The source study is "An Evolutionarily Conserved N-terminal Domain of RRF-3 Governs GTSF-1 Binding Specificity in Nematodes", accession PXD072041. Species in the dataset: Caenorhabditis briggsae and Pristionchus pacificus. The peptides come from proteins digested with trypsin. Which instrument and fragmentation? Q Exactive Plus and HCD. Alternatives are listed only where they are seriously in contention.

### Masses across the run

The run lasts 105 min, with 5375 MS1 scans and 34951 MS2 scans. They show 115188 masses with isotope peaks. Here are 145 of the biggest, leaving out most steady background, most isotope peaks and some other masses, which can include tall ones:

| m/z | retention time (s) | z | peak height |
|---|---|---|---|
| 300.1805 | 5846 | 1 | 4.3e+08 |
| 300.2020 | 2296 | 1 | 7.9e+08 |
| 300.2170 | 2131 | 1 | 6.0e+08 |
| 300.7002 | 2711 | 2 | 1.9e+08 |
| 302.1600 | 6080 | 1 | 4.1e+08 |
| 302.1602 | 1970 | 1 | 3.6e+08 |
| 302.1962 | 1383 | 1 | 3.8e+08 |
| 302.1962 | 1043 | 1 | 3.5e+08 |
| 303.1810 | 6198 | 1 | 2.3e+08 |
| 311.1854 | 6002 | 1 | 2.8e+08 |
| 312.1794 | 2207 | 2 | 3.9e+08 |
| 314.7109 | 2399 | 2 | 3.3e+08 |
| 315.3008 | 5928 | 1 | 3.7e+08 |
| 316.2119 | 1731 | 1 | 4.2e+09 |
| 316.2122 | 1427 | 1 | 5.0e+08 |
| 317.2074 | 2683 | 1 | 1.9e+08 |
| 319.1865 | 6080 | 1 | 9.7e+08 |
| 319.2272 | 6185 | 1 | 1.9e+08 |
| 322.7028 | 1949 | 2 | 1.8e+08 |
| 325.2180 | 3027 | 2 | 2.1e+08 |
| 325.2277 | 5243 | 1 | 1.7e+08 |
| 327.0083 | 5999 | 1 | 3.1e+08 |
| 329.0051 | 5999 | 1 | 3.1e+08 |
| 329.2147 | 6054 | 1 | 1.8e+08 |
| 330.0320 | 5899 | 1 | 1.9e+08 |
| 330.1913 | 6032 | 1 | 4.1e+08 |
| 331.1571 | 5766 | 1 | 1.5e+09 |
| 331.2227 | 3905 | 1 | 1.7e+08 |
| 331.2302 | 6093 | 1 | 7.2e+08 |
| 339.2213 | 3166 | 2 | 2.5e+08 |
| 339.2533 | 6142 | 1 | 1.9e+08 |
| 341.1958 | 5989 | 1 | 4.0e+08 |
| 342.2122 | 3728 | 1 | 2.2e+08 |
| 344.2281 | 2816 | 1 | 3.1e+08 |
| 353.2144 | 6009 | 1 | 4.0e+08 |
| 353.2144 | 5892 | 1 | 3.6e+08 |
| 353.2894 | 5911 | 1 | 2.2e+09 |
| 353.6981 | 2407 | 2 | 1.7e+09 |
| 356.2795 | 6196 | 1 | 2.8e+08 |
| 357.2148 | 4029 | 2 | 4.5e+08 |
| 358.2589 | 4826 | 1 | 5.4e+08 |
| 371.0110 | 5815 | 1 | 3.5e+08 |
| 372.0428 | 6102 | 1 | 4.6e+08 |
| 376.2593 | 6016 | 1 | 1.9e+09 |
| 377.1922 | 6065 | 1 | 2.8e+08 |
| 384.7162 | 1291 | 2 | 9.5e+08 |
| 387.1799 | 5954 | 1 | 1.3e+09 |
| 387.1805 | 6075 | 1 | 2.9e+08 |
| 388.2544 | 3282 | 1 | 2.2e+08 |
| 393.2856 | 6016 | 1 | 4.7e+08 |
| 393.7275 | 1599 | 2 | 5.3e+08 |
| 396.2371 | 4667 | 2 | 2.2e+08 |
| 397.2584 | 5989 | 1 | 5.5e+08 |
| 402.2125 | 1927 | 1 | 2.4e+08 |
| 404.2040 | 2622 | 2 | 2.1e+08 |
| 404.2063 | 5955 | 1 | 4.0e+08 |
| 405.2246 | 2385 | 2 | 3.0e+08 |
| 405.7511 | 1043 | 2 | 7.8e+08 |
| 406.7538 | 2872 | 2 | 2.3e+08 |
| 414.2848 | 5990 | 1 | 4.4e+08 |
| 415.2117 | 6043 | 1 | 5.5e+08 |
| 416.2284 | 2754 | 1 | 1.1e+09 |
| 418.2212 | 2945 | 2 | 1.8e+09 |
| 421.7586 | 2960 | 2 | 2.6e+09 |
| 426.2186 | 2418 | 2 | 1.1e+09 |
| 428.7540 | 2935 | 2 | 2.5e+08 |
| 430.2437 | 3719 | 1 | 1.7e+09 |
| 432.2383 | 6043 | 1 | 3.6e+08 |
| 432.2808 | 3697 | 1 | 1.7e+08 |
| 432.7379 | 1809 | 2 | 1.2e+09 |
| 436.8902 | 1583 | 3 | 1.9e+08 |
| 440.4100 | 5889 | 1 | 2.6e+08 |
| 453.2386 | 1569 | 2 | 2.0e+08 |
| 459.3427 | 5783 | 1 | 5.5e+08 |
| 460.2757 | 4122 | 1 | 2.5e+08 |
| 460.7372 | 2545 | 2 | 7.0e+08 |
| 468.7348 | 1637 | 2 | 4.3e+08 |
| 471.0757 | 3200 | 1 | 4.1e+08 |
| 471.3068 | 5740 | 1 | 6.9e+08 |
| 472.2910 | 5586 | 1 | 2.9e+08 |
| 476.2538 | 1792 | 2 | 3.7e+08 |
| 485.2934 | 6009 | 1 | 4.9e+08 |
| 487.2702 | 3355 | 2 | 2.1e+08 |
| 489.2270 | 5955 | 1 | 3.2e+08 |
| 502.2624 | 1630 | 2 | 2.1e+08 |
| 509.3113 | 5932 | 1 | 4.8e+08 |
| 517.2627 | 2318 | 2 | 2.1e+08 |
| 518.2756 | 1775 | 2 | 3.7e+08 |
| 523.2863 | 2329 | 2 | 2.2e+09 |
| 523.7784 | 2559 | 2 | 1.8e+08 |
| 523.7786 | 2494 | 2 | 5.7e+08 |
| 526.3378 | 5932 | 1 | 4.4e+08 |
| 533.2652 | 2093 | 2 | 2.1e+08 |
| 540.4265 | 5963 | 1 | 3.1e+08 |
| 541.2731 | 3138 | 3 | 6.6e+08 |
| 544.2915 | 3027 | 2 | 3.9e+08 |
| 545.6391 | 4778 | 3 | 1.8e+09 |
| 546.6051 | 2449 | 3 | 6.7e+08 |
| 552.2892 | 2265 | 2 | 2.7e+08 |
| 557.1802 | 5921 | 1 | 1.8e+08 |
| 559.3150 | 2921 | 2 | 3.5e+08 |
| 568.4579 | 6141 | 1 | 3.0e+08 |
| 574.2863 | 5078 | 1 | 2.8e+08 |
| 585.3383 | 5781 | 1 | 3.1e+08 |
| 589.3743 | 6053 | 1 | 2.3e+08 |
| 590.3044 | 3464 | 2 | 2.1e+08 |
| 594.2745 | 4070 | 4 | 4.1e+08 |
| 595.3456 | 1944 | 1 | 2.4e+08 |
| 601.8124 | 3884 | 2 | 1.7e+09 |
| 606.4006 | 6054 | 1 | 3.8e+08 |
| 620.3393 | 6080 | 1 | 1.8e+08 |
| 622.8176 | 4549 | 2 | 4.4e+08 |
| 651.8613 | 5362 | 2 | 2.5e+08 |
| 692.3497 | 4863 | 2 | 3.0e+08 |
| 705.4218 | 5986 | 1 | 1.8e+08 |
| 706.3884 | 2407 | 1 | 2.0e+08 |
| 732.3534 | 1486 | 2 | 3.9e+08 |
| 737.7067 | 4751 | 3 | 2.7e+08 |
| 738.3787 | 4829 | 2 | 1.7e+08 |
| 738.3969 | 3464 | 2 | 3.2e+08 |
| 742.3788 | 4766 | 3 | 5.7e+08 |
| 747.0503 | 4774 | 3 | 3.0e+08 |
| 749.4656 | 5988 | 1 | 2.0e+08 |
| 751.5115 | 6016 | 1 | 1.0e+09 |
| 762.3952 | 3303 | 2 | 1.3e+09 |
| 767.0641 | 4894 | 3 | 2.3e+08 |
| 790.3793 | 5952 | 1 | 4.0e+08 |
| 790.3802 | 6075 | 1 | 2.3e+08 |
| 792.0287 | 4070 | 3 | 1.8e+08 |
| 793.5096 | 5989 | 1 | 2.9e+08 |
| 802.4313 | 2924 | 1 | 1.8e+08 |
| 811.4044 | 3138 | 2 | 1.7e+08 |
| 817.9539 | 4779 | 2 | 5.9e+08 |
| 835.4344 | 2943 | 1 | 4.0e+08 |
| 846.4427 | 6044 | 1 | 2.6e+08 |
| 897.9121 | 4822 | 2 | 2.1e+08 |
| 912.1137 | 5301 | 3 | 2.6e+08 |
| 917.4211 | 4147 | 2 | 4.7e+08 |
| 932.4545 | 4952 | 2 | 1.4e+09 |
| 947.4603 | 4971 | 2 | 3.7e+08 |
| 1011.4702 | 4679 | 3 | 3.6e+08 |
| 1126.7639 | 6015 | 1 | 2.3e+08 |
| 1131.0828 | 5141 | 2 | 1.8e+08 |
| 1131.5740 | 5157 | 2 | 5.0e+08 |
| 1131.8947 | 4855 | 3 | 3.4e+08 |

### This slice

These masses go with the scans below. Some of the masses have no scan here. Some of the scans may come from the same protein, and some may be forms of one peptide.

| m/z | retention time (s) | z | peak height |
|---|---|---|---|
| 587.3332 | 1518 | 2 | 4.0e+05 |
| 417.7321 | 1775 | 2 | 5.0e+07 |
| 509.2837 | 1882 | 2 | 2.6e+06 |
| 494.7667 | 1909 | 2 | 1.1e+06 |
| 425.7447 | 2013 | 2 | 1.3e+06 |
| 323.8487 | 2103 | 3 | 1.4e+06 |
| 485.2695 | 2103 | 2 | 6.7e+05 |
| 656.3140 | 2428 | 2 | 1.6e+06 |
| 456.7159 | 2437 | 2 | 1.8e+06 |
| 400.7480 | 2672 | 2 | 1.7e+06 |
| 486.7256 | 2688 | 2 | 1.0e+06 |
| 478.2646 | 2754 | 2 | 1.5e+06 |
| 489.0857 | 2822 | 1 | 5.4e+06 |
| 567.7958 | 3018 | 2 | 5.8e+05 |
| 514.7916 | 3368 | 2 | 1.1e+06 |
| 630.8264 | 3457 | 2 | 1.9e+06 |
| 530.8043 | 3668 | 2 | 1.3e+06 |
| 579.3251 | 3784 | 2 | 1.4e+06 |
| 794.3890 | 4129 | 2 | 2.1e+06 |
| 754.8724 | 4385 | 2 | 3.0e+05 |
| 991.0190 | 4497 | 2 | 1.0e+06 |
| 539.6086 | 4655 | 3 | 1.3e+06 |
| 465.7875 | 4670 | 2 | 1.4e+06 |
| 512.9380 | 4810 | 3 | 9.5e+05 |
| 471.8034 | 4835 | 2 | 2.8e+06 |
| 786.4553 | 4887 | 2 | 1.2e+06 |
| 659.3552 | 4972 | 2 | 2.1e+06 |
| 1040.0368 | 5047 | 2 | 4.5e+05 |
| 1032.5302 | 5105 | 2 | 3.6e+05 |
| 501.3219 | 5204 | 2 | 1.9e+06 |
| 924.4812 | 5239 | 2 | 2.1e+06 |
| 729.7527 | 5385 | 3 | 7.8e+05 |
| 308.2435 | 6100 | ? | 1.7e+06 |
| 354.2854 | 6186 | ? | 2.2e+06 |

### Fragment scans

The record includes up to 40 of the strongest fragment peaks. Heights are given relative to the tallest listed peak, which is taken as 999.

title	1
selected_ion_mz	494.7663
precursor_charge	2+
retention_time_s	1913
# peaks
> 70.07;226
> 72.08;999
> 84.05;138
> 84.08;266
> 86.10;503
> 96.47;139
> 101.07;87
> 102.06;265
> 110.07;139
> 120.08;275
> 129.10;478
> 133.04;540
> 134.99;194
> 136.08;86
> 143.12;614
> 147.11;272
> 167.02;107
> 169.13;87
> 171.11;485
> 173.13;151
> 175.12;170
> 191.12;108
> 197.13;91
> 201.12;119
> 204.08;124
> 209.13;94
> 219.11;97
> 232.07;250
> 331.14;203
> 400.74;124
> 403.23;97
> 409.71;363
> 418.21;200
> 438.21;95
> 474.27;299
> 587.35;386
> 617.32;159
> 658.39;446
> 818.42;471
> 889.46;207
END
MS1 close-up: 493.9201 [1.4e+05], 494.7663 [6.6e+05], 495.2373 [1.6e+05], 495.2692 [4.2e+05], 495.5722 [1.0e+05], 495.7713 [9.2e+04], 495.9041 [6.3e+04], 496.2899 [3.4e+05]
Likeliest peptide: VAC[Carbamidomethyl]AIANAAK, near certain
Protein: ABC-type xenobiotic transporter (WBGene00106742, A0A2A6CB55, Pristionchus pacificus)
Peak identities: y1 +K = 147.11, y4 +NAA = 403.23, y5 +A = 474.27, y6 +I = 587.35, y7 +A = 658.39, y8 +C[Carbamidomethyl] = 818.42, y8²⁺ = 409.71, y9 +A = 889.46, b2 +VA = 171.11, b3 +C[Carbamidomethyl] = 331.14, y1-H2O = 129.10, y2-NH3 = 201.12, a2 = 143.12, internal AC[Carbamidomethyl]-CO = 204.08, internal AC[Carbamidomethyl] = 232.07, imm V = 72.08, imm K-NH3 = 84.08, imm L/I = 86.10, imm C(cam) = 133.04

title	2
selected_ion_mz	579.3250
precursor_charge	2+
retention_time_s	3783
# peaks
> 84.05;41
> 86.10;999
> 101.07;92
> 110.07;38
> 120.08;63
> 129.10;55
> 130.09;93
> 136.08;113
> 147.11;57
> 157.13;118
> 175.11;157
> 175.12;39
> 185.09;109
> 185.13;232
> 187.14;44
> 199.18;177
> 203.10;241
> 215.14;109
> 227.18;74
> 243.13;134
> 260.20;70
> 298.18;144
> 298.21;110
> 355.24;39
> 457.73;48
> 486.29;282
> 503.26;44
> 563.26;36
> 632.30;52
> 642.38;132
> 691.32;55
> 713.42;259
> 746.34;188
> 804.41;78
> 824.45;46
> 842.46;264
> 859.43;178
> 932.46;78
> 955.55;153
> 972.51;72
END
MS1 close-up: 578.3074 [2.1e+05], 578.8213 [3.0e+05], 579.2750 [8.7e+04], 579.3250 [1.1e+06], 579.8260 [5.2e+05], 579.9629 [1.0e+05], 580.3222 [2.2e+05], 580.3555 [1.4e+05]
Likeliest peptide: TTIEAGVPEIK, near certain
Protein: Hsp-110 protein (WBGene00101644, A0A2A6CD08, Pristionchus pacificus)
Peak identities: y1 +K = 147.11, y2 +I = 260.20, y4 +PE = 486.29, y6 +GV = 642.38, y7 +A = 713.42, y8 +E = 842.46, y9 +I = 955.55, b2 +TT = 203.10, y1-H2O = 129.10, y1-NH3 = 130.09, y8-H2O = 824.45, b2-H2O = 185.09, b3-H2O = 298.18, a2 = 175.11, internal TI-CO = 187.14, internal TI = 215.14, internal IE = 243.13, imm E-H2O = 84.05, imm L/I = 86.10

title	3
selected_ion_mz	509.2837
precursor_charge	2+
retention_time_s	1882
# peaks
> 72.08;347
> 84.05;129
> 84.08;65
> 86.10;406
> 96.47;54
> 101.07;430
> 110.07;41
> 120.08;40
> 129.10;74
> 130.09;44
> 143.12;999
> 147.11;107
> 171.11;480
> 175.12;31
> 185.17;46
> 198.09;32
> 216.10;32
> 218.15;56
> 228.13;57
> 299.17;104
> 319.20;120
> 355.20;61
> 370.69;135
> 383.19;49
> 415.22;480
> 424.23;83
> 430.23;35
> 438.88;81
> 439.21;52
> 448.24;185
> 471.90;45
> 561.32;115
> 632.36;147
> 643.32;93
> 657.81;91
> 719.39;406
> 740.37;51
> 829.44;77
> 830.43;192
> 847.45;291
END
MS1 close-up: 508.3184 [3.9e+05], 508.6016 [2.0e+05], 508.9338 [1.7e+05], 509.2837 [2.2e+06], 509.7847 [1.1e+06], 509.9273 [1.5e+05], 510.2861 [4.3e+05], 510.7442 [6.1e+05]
Likeliest peptide: AVQSAIETAK, near certain
Protein: Hsp-110 protein (WBGene00101644, A0A2A6CD08, Pristionchus pacificus)
Peak identities: y1 +K = 147.11, y2 +A = 218.15, y3 +T = 319.20, y4 +E = 448.24, y5 +I = 561.32, y6 +A = 632.36, y7 +S = 719.39, y8 +Q = 847.45, y8²⁺ = 424.23, b2 +AV = 171.11, b3 +Q = 299.17, y1-H2O = 129.10, y1-NH3 = 130.09, y4-H2O = 430.23, y8-H2O = 829.44, y8-NH3 = 830.43, y8-H2O²⁺ = 415.22, a2 = 143.12, internal QS-H2O = 198.09, internal QS = 216.10, internal VQ = 228.13, imm V = 72.08, imm E-H2O = 84.05, imm K-NH3 = 84.08, imm L/I = 86.10, imm Q = 101.07

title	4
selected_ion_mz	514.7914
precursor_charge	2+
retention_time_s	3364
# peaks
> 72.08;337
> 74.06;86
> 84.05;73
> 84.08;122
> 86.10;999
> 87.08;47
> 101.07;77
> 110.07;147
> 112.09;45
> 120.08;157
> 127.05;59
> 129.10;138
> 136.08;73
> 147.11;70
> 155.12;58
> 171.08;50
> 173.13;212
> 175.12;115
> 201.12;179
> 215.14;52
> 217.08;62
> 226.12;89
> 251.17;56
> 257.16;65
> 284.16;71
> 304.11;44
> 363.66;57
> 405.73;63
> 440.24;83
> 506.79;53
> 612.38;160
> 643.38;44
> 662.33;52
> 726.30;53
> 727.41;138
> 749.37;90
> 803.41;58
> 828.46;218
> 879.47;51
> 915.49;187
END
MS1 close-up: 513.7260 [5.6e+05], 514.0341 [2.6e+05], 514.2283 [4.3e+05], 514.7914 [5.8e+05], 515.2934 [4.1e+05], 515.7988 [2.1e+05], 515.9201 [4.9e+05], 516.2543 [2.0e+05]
Likeliest peptide: LSTDVPQIR, near certain
Protein: ABC-type xenobiotic transporter (WBGene00106742, A0A2A6CB55, Pristionchus pacificus)
Peak identities: y1 +R = 175.12, y4²⁺ +PQI = 257.16, y5 +V = 612.38, y6 +D = 727.41, y7 +T = 828.46, y8 +S = 915.49, b2 +LS = 201.12, y7-H2O²⁺ = 405.73, b3-H2O = 284.16, a2 = 173.13, internal TD = 217.08, internal PQ = 226.12, internal STD = 304.11, imm V = 72.08, imm T = 74.06, imm Q-NH3 = 84.05, imm L/I = 86.10, imm Q = 101.07, imm R-NH3 = 112.09

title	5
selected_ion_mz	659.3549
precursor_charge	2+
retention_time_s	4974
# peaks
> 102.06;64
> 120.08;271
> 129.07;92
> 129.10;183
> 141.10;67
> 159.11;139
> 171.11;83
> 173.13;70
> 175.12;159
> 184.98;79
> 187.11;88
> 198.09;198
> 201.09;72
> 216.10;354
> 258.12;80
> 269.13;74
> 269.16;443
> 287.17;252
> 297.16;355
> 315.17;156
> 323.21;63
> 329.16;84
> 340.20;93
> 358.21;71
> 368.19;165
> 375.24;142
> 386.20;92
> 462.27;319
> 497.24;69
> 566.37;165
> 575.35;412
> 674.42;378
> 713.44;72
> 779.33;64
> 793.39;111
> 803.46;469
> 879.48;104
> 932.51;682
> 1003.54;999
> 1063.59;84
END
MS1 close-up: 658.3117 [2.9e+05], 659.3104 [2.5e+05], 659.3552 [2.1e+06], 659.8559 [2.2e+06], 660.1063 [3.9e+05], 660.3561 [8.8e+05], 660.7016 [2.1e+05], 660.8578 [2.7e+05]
Likeliest peptide: AGSVAEEVISSIR, near certain
Protein: ABC-type xenobiotic transporter (WBGene00106742, A0A2A6CB55, Pristionchus pacificus)
Peak identities: y1 +R = 175.12, y3 +SI = 375.24, y4 +S = 462.27, y5 +I = 575.35, y6 +V = 674.42, y7 +E = 803.46, y8 +E = 932.51, y9 +A = 1003.54, b2 +AG = 129.07, b3 +S = 216.10, b4 +V = 315.17, b5 +A = 386.20, y3-NH3 = 358.21, b3-H2O = 198.09, b4-H2O = 297.16, b5-H2O = 368.19, b6-H2O = 497.24, a4 = 287.17, internal SV-CO = 159.11, internal VA = 171.11, internal SV = 187.11, internal AE = 201.09, imm E = 102.06

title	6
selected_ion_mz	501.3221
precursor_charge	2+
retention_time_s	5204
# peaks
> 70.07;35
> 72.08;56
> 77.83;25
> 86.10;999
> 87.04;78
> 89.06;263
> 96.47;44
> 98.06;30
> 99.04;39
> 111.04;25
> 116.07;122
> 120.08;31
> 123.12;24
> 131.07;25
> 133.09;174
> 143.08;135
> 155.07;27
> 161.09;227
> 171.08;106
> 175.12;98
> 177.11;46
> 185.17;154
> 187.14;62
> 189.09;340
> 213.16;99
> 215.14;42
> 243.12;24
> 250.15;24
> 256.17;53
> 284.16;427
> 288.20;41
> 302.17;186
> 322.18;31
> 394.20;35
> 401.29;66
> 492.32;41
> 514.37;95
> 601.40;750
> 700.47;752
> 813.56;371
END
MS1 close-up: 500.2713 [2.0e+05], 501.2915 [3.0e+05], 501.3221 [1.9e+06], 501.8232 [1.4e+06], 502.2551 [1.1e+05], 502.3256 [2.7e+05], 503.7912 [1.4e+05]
Likeliest peptide: STIVSLLLR, likely / STLVSLLLR, long shot
Protein: ABC-type xenobiotic transporter (WBGene00106742, A0A2A6CB55, Pristionchus pacificus)
Peak identities (best match): y1 +R = 175.12, y2 +L = 288.20, y3 +L = 401.29, y4 +L = 514.37, y5 +S = 601.40, y6 +V = 700.47, y7 +I = 813.56, b2 +ST = 189.09, b3 +I = 302.17, b2-H2O = 171.08, b3-H2O = 284.16, a2 = 161.09, precursor-H2O²⁺ = 492.32, internal IV-CO = 185.17, internal TI-CO = 187.14, internal IV = 213.16, internal TI = 215.14, imm V = 72.08, imm L/I = 86.10

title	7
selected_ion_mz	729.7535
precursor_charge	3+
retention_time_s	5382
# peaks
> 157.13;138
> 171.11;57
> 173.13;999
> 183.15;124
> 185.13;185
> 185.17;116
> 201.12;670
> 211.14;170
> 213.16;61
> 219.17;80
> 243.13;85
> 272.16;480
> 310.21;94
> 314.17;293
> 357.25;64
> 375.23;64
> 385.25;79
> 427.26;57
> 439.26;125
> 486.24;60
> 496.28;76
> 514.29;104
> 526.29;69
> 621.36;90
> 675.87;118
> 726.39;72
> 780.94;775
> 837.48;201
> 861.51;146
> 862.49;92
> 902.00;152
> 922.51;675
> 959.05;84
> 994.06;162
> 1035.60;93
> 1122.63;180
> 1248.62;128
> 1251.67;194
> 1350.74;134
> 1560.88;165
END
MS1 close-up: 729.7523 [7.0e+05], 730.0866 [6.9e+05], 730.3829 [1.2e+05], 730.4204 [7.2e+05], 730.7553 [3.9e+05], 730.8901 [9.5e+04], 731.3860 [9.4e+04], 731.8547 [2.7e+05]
Likeliest peptide: TVAIELPIVESLPVHVDTVR, near certain
Protein: Hsp-110 protein (WBGene00101644, A0A2A6CD08, Pristionchus pacificus)
Peak identities: y3 +TVR = 375.23, y6 +HVD = 726.39, y8 +PV = 922.51, y9 +L = 1035.60, y10 +S = 1122.63, y11 +E = 1251.67, y12 +V = 1350.74, y12²⁺ = 675.87, y14 +PI = 1560.88, y14²⁺ = 780.94, y15²⁺ +L = 837.48, y16²⁺ +E = 902.00, y18²⁺ +AI = 994.06, b2 +TV = 201.12, b3 +A = 272.16, b4 +I = 385.25, b5 +E = 514.29, b5-H2O = 496.28, a2 = 173.13, a4 = 357.25, internal AI-CO = 157.13, internal VA = 171.11, internal LP-CO = 183.15, internal AI = 185.13, internal IV-CO = 185.17, internal LP = 211.14, internal IV = 213.16, internal IE = 243.13, internal PIV = 310.21, internal AIE = 314.17, internal AIEL = 427.26, internal PIVE = 439.26, internal PIVES = 526.29

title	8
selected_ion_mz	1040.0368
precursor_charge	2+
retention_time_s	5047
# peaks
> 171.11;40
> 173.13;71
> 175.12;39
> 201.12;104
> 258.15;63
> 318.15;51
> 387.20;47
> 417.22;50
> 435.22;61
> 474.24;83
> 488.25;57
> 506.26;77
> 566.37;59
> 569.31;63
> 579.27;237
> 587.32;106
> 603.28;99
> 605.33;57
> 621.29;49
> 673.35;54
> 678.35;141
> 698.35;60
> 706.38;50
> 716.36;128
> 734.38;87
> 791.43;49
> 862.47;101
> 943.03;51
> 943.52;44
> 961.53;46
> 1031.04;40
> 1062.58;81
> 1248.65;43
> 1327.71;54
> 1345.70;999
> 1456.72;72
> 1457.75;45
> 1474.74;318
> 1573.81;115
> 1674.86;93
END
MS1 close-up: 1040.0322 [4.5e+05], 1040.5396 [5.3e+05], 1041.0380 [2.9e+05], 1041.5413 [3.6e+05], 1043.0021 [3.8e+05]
Likeliest peptide: GISFTVEPGETVALVGSSGSGK, near certain
Protein: ABC-type xenobiotic transporter (WBGene00106742, A0A2A6CB55, Pristionchus pacificus)
Peak identities: y5 = 435.22, y7 +GS = 579.27, y8 +V = 678.35, y9 +L = 791.43, y10 +A = 862.47, y11 +V = 961.53, y12 +T = 1062.58, y14 +GE = 1248.65, y15 +P = 1345.70, y15²⁺ = 673.35, y16 +E = 1474.74, y17 +V = 1573.81, y18 +T = 1674.86, b2 +GI = 171.11, b3 +S = 258.15, b5 +FT = 506.26, b6 +V = 605.33, b7 +E = 734.38, y5-H2O = 417.22, y11-H2O = 943.52, y16-H2O = 1456.72, b4-H2O = 387.20, b5-H2O = 488.25, b6-H2O = 587.32, b7-H2O = 716.36, a7 = 706.38, precursor-H2O²⁺ = 1031.04, internal IS-CO = 173.13, internal IS = 201.12

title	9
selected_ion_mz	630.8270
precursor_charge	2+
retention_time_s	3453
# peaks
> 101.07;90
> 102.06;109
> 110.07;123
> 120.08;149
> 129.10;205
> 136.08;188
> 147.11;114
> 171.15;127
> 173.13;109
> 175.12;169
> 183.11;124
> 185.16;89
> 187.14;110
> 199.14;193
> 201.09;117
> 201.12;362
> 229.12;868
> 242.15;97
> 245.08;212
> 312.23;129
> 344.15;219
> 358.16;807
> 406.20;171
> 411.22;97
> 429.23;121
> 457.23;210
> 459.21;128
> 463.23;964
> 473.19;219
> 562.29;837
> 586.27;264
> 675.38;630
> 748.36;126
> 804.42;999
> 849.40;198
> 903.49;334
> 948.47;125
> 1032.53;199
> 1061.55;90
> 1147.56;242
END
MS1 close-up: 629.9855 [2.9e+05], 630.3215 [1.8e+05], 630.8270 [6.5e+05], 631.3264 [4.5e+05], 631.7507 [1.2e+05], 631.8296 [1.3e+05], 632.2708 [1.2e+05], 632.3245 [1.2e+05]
Likeliest peptide: IDEVEIVGGSSR, near certain
Protein: Hsp-110 protein (WBGene00101644, A0A2A6CD08, Pristionchus pacificus)
Peak identities: y1 +R = 175.12, y4 +GSS = 406.20, y5 +G = 463.23, y6 +V = 562.29, y7 +I = 675.38, y8 +E = 804.42, y9 +V = 903.49, y10 +E = 1032.53, y11 +D = 1147.56, b2 +ID = 229.12, b3 +E = 358.16, b4 +V = 457.23, b5 +E = 586.27, a2 = 201.12, a4 = 429.23, internal DE = 245.08, internal DEV = 344.15, internal DEVE = 473.19, imm E = 102.06

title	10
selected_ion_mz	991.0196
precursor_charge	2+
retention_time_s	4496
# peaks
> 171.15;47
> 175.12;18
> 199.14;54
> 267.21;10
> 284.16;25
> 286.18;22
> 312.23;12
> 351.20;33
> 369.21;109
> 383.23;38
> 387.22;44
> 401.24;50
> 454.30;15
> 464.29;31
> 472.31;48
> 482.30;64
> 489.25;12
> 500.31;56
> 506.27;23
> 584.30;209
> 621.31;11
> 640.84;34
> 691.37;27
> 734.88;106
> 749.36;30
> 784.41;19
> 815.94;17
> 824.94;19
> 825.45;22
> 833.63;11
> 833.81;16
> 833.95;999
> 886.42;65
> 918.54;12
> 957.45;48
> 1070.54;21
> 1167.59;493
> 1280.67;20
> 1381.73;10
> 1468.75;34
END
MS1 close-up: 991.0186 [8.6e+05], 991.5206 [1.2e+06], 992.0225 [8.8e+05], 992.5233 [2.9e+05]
Likeliest peptide: no peptide assigned

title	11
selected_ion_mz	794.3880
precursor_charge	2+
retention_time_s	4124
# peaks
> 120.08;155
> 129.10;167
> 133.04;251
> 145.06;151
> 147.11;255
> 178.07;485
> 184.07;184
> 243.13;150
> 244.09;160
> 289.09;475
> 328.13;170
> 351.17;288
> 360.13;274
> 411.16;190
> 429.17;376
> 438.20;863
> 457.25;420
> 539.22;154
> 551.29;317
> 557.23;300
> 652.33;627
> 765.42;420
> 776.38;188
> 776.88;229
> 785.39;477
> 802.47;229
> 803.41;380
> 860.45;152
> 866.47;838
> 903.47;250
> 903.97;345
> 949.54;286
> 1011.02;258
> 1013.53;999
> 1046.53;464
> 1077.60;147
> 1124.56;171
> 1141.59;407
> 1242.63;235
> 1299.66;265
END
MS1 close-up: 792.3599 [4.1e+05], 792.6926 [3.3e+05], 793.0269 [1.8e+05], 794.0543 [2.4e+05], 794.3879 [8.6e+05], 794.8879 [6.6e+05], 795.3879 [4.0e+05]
Likeliest peptide: KC[Carbamidomethyl]GTLFLGC[Carbamidomethyl]SLGM[Oxidation]K, likely
Protein: F-box domain-containing protein (WBGene00281038, A0A2A6BVM9, Pristionchus pacificus), if the peptide is right
Peak identities: y1 +K = 147.11, y3 +GM[Oxidation] = 351.17, y5 +SL = 551.29, y10 = 1141.59, y11 +T = 1242.63, y12 +G = 1299.66, y1-H2O = 129.10, y10-NH3 = 1124.56, b7-NH3 = 803.41, b8-NH3 = 860.45, precursor-H2O²⁺ = 785.39, imm F = 120.08, imm C(cam) = 133.04

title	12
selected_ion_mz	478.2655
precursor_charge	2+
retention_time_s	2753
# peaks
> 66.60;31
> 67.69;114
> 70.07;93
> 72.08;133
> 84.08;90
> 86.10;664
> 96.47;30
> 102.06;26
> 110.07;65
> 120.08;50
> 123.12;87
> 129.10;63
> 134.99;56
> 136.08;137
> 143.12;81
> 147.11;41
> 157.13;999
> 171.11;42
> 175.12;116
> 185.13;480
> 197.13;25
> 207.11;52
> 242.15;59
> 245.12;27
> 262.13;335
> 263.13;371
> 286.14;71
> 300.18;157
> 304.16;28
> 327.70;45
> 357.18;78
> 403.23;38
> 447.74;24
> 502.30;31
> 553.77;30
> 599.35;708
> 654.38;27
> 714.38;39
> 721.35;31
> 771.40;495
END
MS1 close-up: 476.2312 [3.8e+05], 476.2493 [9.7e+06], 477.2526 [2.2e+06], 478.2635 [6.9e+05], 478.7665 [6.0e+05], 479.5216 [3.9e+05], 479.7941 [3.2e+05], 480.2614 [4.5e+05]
Likeliest peptide: ALGDPVVER, near certain
Protein: Hsp-110 protein (WBGene00101644, A0A2A6CD08, Pristionchus pacificus)
Peak identities: y1 +R = 175.12, y2 +E = 304.16, y3 +V = 403.23, y4 +V = 502.30, y5 +P = 599.35, y5²⁺ = 300.18, y6 +D = 714.38, y7 +G = 771.40, b2 +AL = 185.13, b3 +G = 242.15, b4 +D = 357.18, a2 = 157.13, internal LG-CO = 143.12, internal LG = 171.11, internal PV = 197.13, internal LGD = 286.14, imm P = 70.07, imm V = 72.08, imm L/I = 86.10, imm E = 102.06

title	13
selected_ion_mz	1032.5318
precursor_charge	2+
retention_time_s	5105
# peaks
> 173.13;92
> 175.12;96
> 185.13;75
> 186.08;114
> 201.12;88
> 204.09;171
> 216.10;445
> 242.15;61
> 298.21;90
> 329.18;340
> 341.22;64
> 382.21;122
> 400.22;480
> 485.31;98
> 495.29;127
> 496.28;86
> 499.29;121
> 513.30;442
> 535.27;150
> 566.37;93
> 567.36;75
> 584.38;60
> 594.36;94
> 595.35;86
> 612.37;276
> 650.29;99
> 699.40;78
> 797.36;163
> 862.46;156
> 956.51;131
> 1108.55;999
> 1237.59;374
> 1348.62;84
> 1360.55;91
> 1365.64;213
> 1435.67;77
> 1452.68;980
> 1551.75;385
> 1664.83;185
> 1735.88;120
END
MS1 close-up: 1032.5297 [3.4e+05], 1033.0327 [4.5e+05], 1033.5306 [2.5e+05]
Likeliest peptide: SQIALVSQEPTLFDC[Carbamidomethyl]SIR, near certain
Protein: ABC-type xenobiotic transporter (WBGene00106742, A0A2A6CB55, Pristionchus pacificus)
Peak identities: y1 +R = 175.12, y4 +C[Carbamidomethyl]SI = 535.27, y5 +D = 650.29, y6 +F = 797.36, y9 +PTL = 1108.55, y10 +E = 1237.59, y11 +Q = 1365.64, y12 +S = 1452.68, y13 +V = 1551.75, y14 +L = 1664.83, y15 +A = 1735.88, b2 +SQ = 216.10, b3 +I = 329.18, b4 +A = 400.22, b5 +L = 513.30, b6 +V = 612.37, b7 +S = 699.40, b9 +QE = 956.51, y11-NH3 = 1348.62, b4-H2O = 382.21, b5-H2O = 495.29, b6-H2O = 594.36, b6-NH3 = 595.35, a5 = 485.31, a6 = 584.38, internal SI-CO = 173.13, internal IA = 185.13, internal SI = 201.12, internal QI = 242.15, internal IAL = 298.21

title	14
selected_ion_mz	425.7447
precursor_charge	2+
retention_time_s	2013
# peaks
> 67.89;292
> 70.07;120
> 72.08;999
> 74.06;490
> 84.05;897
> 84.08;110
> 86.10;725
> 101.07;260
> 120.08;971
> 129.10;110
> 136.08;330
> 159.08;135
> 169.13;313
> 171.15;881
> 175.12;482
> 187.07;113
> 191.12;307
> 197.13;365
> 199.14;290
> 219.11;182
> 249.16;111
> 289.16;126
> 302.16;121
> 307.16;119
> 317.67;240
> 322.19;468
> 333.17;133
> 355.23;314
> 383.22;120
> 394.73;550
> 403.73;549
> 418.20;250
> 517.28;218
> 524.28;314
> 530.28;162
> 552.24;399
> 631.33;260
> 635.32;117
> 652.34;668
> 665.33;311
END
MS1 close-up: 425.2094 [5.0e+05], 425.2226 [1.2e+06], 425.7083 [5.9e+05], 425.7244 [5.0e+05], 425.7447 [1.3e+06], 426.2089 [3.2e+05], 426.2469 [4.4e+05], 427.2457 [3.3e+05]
Likeliest peptide: VVQYSVR, very likely
Protein: ABC-type xenobiotic transporter (WBGene00106742, A0A2A6CB55, Pristionchus pacificus)
Peak identities: y1 +R = 175.12, y4 +YSV = 524.28, y5 +Q = 652.34, b2 +VV = 199.14, y5-NH3 = 635.32, y5-H2O²⁺ = 317.67, a2 = 171.15, imm V = 72.08, imm Q-NH3 = 84.05, imm Q = 101.07, imm Y = 136.08

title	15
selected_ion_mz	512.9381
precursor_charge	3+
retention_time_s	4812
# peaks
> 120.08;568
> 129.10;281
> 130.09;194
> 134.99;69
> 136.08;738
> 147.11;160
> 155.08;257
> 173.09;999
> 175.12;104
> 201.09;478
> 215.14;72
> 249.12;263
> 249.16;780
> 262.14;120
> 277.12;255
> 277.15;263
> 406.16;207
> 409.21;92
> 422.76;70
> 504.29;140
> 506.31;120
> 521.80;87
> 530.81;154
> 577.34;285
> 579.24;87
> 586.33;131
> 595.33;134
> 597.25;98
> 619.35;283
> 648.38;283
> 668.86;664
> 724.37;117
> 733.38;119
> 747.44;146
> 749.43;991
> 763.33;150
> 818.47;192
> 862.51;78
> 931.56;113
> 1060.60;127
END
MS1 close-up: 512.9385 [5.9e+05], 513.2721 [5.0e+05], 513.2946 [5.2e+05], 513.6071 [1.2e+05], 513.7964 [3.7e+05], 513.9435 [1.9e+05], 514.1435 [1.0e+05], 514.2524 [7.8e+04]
Likeliest peptide: AEFEELAKPIFDK, near certain
Protein: Hsp-110 protein (WBGene00101644, A0A2A6CD08, Pristionchus pacificus)
Peak identities: y1 +K = 147.11, y2 +D = 262.14, y3 +F = 409.21, y5 +PI = 619.35, y6 +K = 747.44, y7 +A = 818.47, y8 +L = 931.56, y9 +E = 1060.60, y9²⁺ = 530.81, y10²⁺ +E = 595.33, y11²⁺ +F = 668.86, y12²⁺ +E = 733.38, b2 +AE = 201.09, y1-H2O = 129.10, y1-NH3 = 130.09, y9-H2O²⁺ = 521.80, y10-H2O²⁺ = 586.33, y12-H2O²⁺ = 724.37, a2 = 173.09, internal EF-CO = 249.12, internal EF = 277.12, internal EFE = 406.16, imm F = 120.08

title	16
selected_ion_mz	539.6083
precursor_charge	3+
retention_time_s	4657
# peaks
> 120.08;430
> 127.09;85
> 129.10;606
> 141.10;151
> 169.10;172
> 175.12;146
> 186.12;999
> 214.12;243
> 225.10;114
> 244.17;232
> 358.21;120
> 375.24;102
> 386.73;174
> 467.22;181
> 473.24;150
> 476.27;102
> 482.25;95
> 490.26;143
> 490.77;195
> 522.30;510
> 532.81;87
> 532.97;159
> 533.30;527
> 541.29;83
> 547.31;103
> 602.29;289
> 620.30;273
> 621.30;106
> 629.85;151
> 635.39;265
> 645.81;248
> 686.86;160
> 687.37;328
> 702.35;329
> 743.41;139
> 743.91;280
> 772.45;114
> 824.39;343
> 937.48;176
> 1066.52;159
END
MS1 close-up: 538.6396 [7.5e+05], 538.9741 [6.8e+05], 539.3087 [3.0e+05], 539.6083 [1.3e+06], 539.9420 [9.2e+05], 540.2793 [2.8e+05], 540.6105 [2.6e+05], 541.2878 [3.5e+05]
Likeliest peptide: NVISHEIGFFDNPK, near certain
Protein: ABC-type xenobiotic transporter (WBGene00106742, A0A2A6CB55, Pristionchus pacificus)
Peak identities: y2 +PK = 244.17, y3 +N = 358.21, y4 +D = 473.24, y5 +F = 620.30, y7 +GF = 824.39, y8 +I = 937.48, y9 +E = 1066.52, y10²⁺ +H = 602.29, y11²⁺ +S = 645.81, y12²⁺ +I = 702.35, b2 +NV = 214.12, y1-H2O = 129.10, b11-H2O²⁺ = 621.30, a2 = 186.12, internal SH = 225.10, internal ISHE = 467.22, imm F = 120.08
Probable co-eluting peptide: KLDKDLEHIFSLR, 3+, precursor 538.64. Ions: y1 = 175.12, y3 = 375.24, y4 = 522.30, y5 = 635.39, y6 = 772.45

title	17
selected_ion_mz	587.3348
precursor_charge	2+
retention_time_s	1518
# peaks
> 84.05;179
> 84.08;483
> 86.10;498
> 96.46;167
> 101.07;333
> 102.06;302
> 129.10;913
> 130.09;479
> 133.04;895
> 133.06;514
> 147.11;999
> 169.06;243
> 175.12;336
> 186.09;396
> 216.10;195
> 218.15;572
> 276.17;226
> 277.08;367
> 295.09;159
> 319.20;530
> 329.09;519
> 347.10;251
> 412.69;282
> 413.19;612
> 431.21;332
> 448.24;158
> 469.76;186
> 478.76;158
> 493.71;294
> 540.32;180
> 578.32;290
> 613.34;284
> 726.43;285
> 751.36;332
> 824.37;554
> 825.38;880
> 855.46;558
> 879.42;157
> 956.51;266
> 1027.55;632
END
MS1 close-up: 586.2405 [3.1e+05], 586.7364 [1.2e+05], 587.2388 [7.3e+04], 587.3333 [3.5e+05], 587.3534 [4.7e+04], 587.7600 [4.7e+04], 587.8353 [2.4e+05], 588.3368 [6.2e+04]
Relative to scan 3, the neutral mass is about 156.10 Da heavier. The peaks in common include scan 3's y1, y2, y3 and y4.
Likeliest peptide: RAVQSAIETAK, very likely
Protein: Hsp-110 protein (WBGene00101644, A0A2A6CD08, Pristionchus pacificus)
Peak identities: y1 +K = 147.11, y2 +A = 218.15, y3 +T = 319.20, y4 +E = 448.24, b6 = 613.34, b7 +I = 726.43, b8 +E = 855.46, b9 +T = 956.51, b9²⁺ = 478.76, b10 +A = 1027.55, y1-H2O = 129.10, y1-NH3 = 130.09, y4-NH3 = 431.21, b9-H2O²⁺ = 469.76, precursor-H2O²⁺ = 578.32, imm E-H2O = 84.05, imm K-NH3 = 84.08, imm L/I = 86.10, imm Q = 101.07, imm E = 102.06

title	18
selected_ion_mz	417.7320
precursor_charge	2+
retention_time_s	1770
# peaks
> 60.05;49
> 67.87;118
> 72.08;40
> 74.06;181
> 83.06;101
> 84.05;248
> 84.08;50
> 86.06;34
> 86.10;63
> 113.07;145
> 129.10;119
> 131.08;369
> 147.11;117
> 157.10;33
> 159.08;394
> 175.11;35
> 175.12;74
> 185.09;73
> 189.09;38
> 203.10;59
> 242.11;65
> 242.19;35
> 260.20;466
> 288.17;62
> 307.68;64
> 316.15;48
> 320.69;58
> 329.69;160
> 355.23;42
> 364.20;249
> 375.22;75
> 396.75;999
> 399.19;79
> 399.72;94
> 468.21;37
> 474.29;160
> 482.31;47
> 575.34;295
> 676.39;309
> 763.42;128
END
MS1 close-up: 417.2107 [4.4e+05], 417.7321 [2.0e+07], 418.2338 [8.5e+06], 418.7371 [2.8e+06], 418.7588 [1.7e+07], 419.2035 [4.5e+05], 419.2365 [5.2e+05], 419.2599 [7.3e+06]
Likeliest peptide: unknown

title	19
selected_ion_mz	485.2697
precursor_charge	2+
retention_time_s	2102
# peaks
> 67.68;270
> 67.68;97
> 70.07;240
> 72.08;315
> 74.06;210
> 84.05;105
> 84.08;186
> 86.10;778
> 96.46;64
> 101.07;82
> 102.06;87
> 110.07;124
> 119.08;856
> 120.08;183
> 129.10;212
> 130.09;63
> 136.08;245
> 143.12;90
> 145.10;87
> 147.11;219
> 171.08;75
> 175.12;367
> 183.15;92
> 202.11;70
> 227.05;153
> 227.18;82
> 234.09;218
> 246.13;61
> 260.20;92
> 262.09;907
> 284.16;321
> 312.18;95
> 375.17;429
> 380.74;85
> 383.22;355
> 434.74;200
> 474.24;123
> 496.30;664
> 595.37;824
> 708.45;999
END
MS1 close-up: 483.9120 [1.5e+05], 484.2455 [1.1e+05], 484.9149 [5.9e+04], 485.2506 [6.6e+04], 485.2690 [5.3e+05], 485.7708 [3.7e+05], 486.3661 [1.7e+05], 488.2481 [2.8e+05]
Likeliest peptide: TC[Carbamidomethyl]LVIAHR, very likely / TC[Carbamidomethyl]IVIAHR, long shot
Protein: ABC-type xenobiotic transporter (WBGene00106742, A0A2A6CB55, Pristionchus pacificus)
Peak identities (best match): y1 +R = 175.12, y2 +H = 312.18, y3 +A = 383.22, y4 +I = 496.30, y5 +V = 595.37, y6 +L = 708.45, y7²⁺ +C[Carbamidomethyl] = 434.74, b2 +TC[Carbamidomethyl] = 262.09, b3 +L = 375.17, b4 +V = 474.24, a1 = 74.06, a2 = 234.09, imm V = 72.08, imm L/I = 86.10, imm H = 110.07

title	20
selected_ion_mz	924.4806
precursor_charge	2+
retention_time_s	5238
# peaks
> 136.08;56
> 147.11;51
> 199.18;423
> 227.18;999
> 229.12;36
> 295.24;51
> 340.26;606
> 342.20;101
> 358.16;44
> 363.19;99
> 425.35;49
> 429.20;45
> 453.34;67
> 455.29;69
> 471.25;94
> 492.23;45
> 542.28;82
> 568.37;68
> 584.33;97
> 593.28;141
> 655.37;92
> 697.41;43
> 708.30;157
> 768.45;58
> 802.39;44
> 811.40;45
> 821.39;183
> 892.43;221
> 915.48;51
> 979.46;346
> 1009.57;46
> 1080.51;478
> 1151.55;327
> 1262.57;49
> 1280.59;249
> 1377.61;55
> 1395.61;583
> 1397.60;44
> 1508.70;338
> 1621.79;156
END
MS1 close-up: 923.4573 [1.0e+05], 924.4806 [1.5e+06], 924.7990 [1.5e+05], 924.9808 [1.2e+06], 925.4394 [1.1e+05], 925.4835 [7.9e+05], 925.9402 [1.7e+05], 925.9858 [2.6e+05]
Likeliest peptide: ILLLDEATSALDTESEK, near certain
Protein: ABC-type xenobiotic transporter (WBGene00106742, A0A2A6CB55, Pristionchus pacificus)
Peak identities: y1 +K = 147.11, y3 +SE = 363.19, y4 +E = 492.23, y5 +T = 593.28, y6 +D = 708.30, y7 +L = 821.39, y8 +A = 892.43, y9 +S = 979.46, y10 +T = 1080.51, y11 +A = 1151.55, y12 +E = 1280.59, y13 +D = 1395.61, y14 +L = 1508.70, y15 +L = 1621.79, y15²⁺ = 811.40, b2 +IL = 227.18, b3 +L = 340.26, b4 +L = 453.34, b5 +D = 568.37, b6 +E = 697.41, b7 +A = 768.45, y12-H2O = 1262.57, y13-H2O = 1377.61, y15-H2O²⁺ = 802.39, b10-H2O = 1009.57, a2 = 199.18, a4 = 425.35, precursor-H2O²⁺ = 915.48, internal LD = 229.12, internal LLD = 342.20, internal LDE = 358.16, internal LDEA = 429.20, internal LLLD = 455.29, internal LLDE = 471.25

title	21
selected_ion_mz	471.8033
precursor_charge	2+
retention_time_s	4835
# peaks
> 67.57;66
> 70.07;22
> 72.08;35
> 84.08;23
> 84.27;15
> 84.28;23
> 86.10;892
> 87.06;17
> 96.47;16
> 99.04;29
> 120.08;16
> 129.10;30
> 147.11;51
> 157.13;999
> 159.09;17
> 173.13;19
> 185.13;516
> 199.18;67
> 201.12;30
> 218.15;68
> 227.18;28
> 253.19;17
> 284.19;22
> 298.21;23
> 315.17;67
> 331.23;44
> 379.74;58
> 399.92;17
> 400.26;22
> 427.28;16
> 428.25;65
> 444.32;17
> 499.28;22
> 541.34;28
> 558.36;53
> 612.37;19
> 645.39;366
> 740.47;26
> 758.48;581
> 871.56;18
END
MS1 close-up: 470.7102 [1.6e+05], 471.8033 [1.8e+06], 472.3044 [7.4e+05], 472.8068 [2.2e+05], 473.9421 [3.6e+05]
Likeliest peptide: ALLSNLLAK, near certain
Protein: Hsp-110 protein (WBGene00101644, A0A2A6CD08, Pristionchus pacificus)
Peak identities: y1 +K = 147.11, y2 +A = 218.15, y3 +L = 331.23, y4 +L = 444.32, y5 +N = 558.36, y6 +S = 645.39, y7 +L = 758.48, y7²⁺ = 379.74, y8 +L = 871.56, b2 +AL = 185.13, b3 +L = 298.21, b5 +SN = 499.28, b6 +L = 612.37, y1-H2O = 129.10, y2-NH3 = 201.12, y5-NH3 = 541.34, y7-H2O = 740.47, y8-H2O²⁺ = 427.28, a2 = 157.13, internal LL-CO = 199.18, internal LL = 227.18, internal LSN = 315.17, internal LLSN = 428.25, imm K-NH3 = 84.08, imm L/I = 86.10, imm N = 87.06

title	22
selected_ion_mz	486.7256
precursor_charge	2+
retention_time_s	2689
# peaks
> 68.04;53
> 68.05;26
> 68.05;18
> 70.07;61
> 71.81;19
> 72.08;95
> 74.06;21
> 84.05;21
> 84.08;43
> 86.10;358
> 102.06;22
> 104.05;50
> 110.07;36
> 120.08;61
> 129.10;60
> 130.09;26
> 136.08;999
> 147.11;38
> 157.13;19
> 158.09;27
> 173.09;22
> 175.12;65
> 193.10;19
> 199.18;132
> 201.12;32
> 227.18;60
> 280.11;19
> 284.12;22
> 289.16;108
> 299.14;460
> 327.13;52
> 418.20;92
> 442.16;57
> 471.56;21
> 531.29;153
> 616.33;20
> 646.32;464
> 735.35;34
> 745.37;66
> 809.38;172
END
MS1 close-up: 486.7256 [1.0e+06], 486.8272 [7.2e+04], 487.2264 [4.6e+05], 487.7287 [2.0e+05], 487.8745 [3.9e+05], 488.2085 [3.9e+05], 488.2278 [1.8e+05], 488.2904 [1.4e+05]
Likeliest peptide: YYDLEGGR, near certain
Protein: ABC-type xenobiotic transporter (WBGene00106742, A0A2A6CB55, Pristionchus pacificus)
Peak identities: y1 +R = 175.12, y3 +GG = 289.16, y4 +E = 418.20, y5 +L = 531.29, y6 +D = 646.32, y7 +Y = 809.38, b2 +YY = 327.13, b3 +D = 442.16, y1-NH3 = 158.09, a2 = 299.14, imm E-H2O = 84.05, imm L/I = 86.10, imm E = 102.06, imm Y = 136.08

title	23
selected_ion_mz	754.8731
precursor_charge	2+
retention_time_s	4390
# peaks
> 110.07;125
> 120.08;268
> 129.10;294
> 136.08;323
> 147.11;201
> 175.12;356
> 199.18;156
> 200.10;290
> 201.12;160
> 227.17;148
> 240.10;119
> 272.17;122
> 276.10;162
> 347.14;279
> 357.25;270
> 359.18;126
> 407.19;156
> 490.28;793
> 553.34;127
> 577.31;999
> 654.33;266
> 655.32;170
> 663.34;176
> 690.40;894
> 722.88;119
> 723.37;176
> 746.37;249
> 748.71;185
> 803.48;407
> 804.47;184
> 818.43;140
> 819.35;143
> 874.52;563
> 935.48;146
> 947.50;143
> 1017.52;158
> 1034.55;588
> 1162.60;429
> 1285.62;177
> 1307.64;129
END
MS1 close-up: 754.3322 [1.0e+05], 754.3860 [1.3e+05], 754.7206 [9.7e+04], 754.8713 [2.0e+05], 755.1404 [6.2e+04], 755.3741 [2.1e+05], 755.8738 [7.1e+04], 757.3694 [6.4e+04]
Likeliest peptide: GAAM[Oxidation]QC[Carbamidomethyl]AILSPAFR, near certain
Protein: Hsp-110 protein (WBGene00101644, A0A2A6CD08, Pristionchus pacificus)
Peak identities: y1 +R = 175.12, y4 +PAF = 490.28, y5 +S = 577.31, y6 +L = 690.40, y7 +I = 803.48, y8 +A = 874.52, y9 +C[Carbamidomethyl] = 1034.55, y10 +Q = 1162.60, y11²⁺ +M[Oxidation] = 655.32, b3 +GAA = 200.10, b4 +M[Oxidation] = 347.14, b8 = 819.35, y9-NH3 = 1017.52, precursor-CH4SO²⁺ = 722.88, internal IL-CO = 199.18, internal LS = 201.12, internal IL = 227.17, internal M[Oxidation]Q = 276.10, imm F = 120.08, precursor-CH4SO²⁺ isotope = 723.37

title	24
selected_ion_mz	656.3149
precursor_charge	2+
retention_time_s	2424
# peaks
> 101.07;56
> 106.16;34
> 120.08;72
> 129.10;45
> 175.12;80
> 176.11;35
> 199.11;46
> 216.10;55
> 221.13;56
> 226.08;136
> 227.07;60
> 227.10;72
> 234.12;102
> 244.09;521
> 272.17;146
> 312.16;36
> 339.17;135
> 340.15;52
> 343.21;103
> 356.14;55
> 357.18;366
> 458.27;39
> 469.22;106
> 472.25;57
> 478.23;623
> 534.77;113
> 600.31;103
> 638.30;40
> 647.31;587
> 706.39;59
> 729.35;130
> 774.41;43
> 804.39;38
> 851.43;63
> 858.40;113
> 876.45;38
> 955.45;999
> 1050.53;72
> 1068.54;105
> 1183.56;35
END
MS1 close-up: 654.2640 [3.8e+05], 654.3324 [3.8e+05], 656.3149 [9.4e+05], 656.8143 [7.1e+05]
Likeliest peptide: QDLPEEQEAPR, near certain
Protein: Hsp-110 protein (WBGene00101644, A0A2A6CD08, Pristionchus pacificus)
Peak identities: y1 +R = 175.12, y2 +P = 272.17, y3 +A = 343.21, y4 +E = 472.25, y5 +Q = 600.31, y6 +E = 729.35, y7 +E = 858.40, y8 +P = 955.45, y8²⁺ = 478.23, y9 +L = 1068.54, y9²⁺ = 534.77, y10 +D = 1183.56, b2 +QD = 244.09, b3 +L = 357.18, y8-H2O²⁺ = 469.22, y9-H2O = 1050.53, b2-H2O = 226.08, b2-NH3 = 227.07, b3-H2O = 339.17, b3-NH3 = 340.15, a1 = 101.07, a2 = 216.10, precursor-H2O²⁺ = 647.31, internal PE-CO = 199.11, internal PE = 227.10, internal PEE = 356.14

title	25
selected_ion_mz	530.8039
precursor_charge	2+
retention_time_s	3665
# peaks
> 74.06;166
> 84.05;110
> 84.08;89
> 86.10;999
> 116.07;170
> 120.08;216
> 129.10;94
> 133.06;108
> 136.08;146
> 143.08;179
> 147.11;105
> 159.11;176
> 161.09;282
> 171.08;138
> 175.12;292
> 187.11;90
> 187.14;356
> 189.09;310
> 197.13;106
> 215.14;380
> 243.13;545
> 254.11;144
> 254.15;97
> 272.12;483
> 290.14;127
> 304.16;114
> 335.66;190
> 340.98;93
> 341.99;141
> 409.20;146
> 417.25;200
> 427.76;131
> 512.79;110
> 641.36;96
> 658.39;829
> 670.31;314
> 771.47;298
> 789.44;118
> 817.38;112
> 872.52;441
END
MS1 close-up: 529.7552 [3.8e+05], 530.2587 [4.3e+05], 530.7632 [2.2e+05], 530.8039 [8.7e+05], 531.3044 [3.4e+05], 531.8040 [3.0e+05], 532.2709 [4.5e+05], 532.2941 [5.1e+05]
Likeliest peptide: STTIQLIER, very likely
Protein: ABC-type xenobiotic transporter (WBGene00106742, A0A2A6CB55, Pristionchus pacificus)
Peak identities: y1 +R = 175.12, y2 +E = 304.16, y3 +I = 417.25, y5 +QL = 658.39, y6 +I = 771.47, y7 +T = 872.52, b2 +ST = 189.09, b3 +T = 290.14, y5-NH3 = 641.36, y7-H2O²⁺ = 427.76, b2-H2O = 171.08, b3-H2O = 272.12, a2 = 161.09, internal TI-CO = 187.14, internal TI-H2O = 197.13, internal TI = 215.14, internal IE = 243.13, imm T = 74.06, imm E-H2O = 84.05, imm L/I = 86.10

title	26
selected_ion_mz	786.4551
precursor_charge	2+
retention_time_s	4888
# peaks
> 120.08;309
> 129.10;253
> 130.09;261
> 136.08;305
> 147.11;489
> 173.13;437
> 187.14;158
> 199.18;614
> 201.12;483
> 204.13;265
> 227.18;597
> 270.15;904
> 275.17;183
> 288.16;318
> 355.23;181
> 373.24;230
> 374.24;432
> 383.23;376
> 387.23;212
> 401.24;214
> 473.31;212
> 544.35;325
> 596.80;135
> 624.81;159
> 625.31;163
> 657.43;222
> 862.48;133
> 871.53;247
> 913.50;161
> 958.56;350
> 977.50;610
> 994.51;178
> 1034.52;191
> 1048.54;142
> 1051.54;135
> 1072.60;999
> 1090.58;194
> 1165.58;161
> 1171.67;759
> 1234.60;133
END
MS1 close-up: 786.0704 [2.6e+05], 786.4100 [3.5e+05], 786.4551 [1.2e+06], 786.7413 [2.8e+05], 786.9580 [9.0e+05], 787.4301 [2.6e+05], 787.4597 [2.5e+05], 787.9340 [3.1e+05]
Likeliest peptide: LSSIVNSDVIAVVQK, near certain
Protein: ABC-type xenobiotic transporter (WBGene00106742, A0A2A6CB55, Pristionchus pacificus)
Peak identities: y1 +K = 147.11, y2 +Q = 275.17, y3 +V = 374.24, y4 +V = 473.31, y5 +A = 544.35, y6 +I = 657.43, y8 +DV = 871.53, y9 +S = 958.56, y10 +N = 1072.60, y11 +V = 1171.67, b2 +LS = 201.12, b3 +S = 288.16, b4 +I = 401.24, y1-H2O = 129.10, y1-NH3 = 130.09, b3-H2O = 270.15, b4-H2O = 383.23, a2 = 173.13, a4 = 373.24, internal SSIV = 387.23

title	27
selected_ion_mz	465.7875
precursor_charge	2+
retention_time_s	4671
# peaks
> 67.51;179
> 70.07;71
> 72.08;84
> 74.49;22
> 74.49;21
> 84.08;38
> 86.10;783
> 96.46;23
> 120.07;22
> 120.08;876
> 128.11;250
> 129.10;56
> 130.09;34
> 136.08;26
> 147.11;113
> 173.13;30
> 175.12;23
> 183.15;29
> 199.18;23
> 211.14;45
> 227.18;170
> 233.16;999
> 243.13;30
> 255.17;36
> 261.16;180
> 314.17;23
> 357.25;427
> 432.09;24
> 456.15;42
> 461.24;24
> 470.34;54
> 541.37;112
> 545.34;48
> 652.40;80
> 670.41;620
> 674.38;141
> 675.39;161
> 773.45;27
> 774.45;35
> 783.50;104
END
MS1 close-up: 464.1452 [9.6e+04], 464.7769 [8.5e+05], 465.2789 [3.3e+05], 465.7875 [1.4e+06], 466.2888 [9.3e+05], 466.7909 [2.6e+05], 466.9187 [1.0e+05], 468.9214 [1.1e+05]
Likeliest peptide: FIEALPLK, near certain
Protein: ABC-type xenobiotic transporter (WBGene00106742, A0A2A6CB55, Pristionchus pacificus)
Peak identities: y1 +K = 147.11, y3 +PL = 357.25, y4 +L = 470.34, y5 +A = 541.37, y6 +E = 670.41, y7 +I = 783.50, b2 +FI = 261.16, b4 +EA = 461.24, y1-H2O = 129.10, y1-NH3 = 130.09, y6-H2O = 652.40, a2 = 233.16, internal LP-CO = 183.15, internal LP = 211.14, internal IE = 243.13, internal IEA = 314.17, imm P = 70.07, imm K-NH3 = 84.08, imm L/I = 86.10, imm F = 120.08

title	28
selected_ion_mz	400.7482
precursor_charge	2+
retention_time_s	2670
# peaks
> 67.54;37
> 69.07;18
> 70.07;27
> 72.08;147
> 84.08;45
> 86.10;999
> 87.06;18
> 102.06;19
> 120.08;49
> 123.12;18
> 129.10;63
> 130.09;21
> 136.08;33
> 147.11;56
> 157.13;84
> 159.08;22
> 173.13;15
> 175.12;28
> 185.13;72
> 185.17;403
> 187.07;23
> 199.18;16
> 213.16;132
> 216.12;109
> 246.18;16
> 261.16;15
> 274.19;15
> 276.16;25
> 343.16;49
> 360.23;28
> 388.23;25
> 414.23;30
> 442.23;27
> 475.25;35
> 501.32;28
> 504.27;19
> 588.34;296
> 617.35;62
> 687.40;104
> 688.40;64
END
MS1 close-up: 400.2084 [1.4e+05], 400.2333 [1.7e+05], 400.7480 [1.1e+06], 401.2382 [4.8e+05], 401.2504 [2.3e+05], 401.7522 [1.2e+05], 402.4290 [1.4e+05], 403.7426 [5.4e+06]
Likeliest peptide: IVLDNVK, very likely
Protein: ABC-type xenobiotic transporter (WBGene00106742, A0A2A6CB55, Pristionchus pacificus)
Peak identities: y1 +K = 147.11, y2 +V = 246.18, y3 +N = 360.23, y4 +D = 475.25, y5 +L = 588.34, y6 +V = 687.40, b2 +IV = 213.16, y1-H2O = 129.10, y1-NH3 = 130.09, a2 = 185.17, internal LDN = 343.16, internal VLDN = 442.23, imm V = 72.08, imm K-NH3 = 84.08, imm L/I = 86.10, imm N = 87.06

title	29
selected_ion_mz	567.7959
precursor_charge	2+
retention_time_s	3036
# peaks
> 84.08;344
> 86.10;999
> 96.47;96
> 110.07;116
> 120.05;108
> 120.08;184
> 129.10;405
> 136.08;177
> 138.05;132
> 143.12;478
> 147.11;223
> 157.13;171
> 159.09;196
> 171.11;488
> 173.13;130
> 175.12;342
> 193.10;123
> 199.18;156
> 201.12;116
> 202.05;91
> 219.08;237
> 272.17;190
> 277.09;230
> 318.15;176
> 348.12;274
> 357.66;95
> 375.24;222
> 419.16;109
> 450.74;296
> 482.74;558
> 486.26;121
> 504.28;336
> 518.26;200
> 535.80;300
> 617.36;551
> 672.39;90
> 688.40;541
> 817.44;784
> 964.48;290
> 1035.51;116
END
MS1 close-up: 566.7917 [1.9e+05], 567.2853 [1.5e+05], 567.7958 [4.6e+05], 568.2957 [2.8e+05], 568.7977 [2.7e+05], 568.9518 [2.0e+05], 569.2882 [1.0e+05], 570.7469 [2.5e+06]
Likeliest peptide: VAM[Oxidation]EAIESIR, near certain
Protein: ABC-type xenobiotic transporter (WBGene00106742, A0A2A6CB55, Pristionchus pacificus)
Peak identities: y1 +R = 175.12, y3 +SI = 375.24, y4 +E = 504.28, y5 +I = 617.36, y6 +A = 688.40, y7 +E = 817.44, y8 +M[Oxidation] = 964.48, y8²⁺ = 482.74, y9 +A = 1035.51, y9²⁺ = 518.26, b2 +VA = 171.11, b3 +M[Oxidation] = 318.15, y4-H2O = 486.26, y8-CH4SO²⁺ = 450.74, a2 = 143.12, precursor-CH4SO²⁺ = 535.80, internal SI-CO = 173.13, internal SI = 201.12, internal AM[Oxidation] = 219.08, internal M[Oxidation]E = 277.09, internal AM[Oxidation]E = 348.12, internal AM[Oxidation]EA = 419.16, imm L/I = 86.10

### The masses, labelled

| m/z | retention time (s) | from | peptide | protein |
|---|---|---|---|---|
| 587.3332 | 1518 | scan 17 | RAVQSAIETAK | Hsp-110 protein (A0A2A6CD08) |
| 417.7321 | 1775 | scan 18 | no label | - |
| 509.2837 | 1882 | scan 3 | AVQSAIETAK | Hsp-110 protein (A0A2A6CD08) |
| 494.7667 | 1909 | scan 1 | VAC[Carbamidomethyl]AIANAAK | ABC-type xenobiotic transporter (A0A2A6CB55) |
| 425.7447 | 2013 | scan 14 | VVQYSVR | ABC-type xenobiotic transporter (A0A2A6CB55) |
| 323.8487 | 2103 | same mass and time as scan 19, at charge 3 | TC[Carbamidomethyl]LVIAHR | ABC-type xenobiotic transporter (A0A2A6CB55) |
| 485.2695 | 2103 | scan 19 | TC[Carbamidomethyl]LVIAHR | ABC-type xenobiotic transporter (A0A2A6CB55) |
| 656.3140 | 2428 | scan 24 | QDLPEEQEAPR | Hsp-110 protein (A0A2A6CD08) |
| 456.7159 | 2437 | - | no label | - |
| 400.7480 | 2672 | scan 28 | IVLDNVK | ABC-type xenobiotic transporter (A0A2A6CB55) |
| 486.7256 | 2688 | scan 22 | YYDLEGGR | ABC-type xenobiotic transporter (A0A2A6CB55) |
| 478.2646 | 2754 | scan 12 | ALGDPVVER | Hsp-110 protein (A0A2A6CD08) |
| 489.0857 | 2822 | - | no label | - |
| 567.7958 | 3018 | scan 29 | VAM[Oxidation]EAIESIR | ABC-type xenobiotic transporter (A0A2A6CB55) |
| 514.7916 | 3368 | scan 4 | LSTDVPQIR | ABC-type xenobiotic transporter (A0A2A6CB55) |
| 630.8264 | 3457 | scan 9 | IDEVEIVGGSSR | Hsp-110 protein (A0A2A6CD08) |
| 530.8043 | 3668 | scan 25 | STTIQLIER | ABC-type xenobiotic transporter (A0A2A6CB55) |
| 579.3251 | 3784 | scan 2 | TTIEAGVPEIK | Hsp-110 protein (A0A2A6CD08) |
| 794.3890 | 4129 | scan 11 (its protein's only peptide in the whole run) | KC[Carbamidomethyl]GTLFLGC[Carbamidomethyl]SLGM[Oxidation]K (uncertain) | F-box domain-containing protein (A0A2A6BVM9), if the peptide is right (rests on one peptide) |
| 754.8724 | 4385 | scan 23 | GAAM[Oxidation]QC[Carbamidomethyl]AILSPAFR | Hsp-110 protein (A0A2A6CD08) |
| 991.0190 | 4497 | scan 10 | no label | - |
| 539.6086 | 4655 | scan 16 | NVISHEIGFFDNPK | ABC-type xenobiotic transporter (A0A2A6CB55) |
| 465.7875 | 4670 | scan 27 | FIEALPLK | ABC-type xenobiotic transporter (A0A2A6CB55) |
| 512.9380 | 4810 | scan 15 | AEFEELAKPIFDK | Hsp-110 protein (A0A2A6CD08) |
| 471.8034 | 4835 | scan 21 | ALLSNLLAK | Hsp-110 protein (A0A2A6CD08) |
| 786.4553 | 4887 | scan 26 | LSSIVNSDVIAVVQK | ABC-type xenobiotic transporter (A0A2A6CB55) |
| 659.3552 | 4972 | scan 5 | AGSVAEEVISSIR | ABC-type xenobiotic transporter (A0A2A6CB55) |
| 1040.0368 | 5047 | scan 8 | GISFTVEPGETVALVGSSGSGK | ABC-type xenobiotic transporter (A0A2A6CB55) |
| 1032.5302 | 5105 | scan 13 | SQIALVSQEPTLFDC[Carbamidomethyl]SIR | ABC-type xenobiotic transporter (A0A2A6CB55) |
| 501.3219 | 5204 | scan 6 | STIVSLLLR (I or L uncertain) | ABC-type xenobiotic transporter (A0A2A6CB55) |
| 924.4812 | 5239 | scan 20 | ILLLDEATSALDTESEK | ABC-type xenobiotic transporter (A0A2A6CB55) |
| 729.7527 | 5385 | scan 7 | TVAIELPIVESLPVHVDTVR | Hsp-110 protein (A0A2A6CD08) |
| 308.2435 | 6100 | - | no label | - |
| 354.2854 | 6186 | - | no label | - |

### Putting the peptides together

- Scans 1, 4, 5, 6, 8, 13, 14, 16, 19, 20, 22, 25, 26, 27, 28 and 29: 16 peptides of ABC-type xenobiotic transporter (WBGene00106742, A0A2A6CB55, Pristionchus pacificus). These scans cover residues 230-242, 372-378, 392-430, 482-499, 839-852, 862-870, 940-949, 971-977, 1120-1128, 1154-1171, 1238-1254 and 1268-1290 of its 1325 residues.
- Scans 2, 3, 7, 9, 12, 15, 17, 21, 23 and 24: 10 peptides of Hsp-110 protein (WBGene00101644, A0A2A6CD08, Pristionchus pacificus). These scans cover residues 127-137, 156-166, 188-198, 271-283, 286-294, 302-313, 342-355, 511-530 and 614-622 of its 763 residues.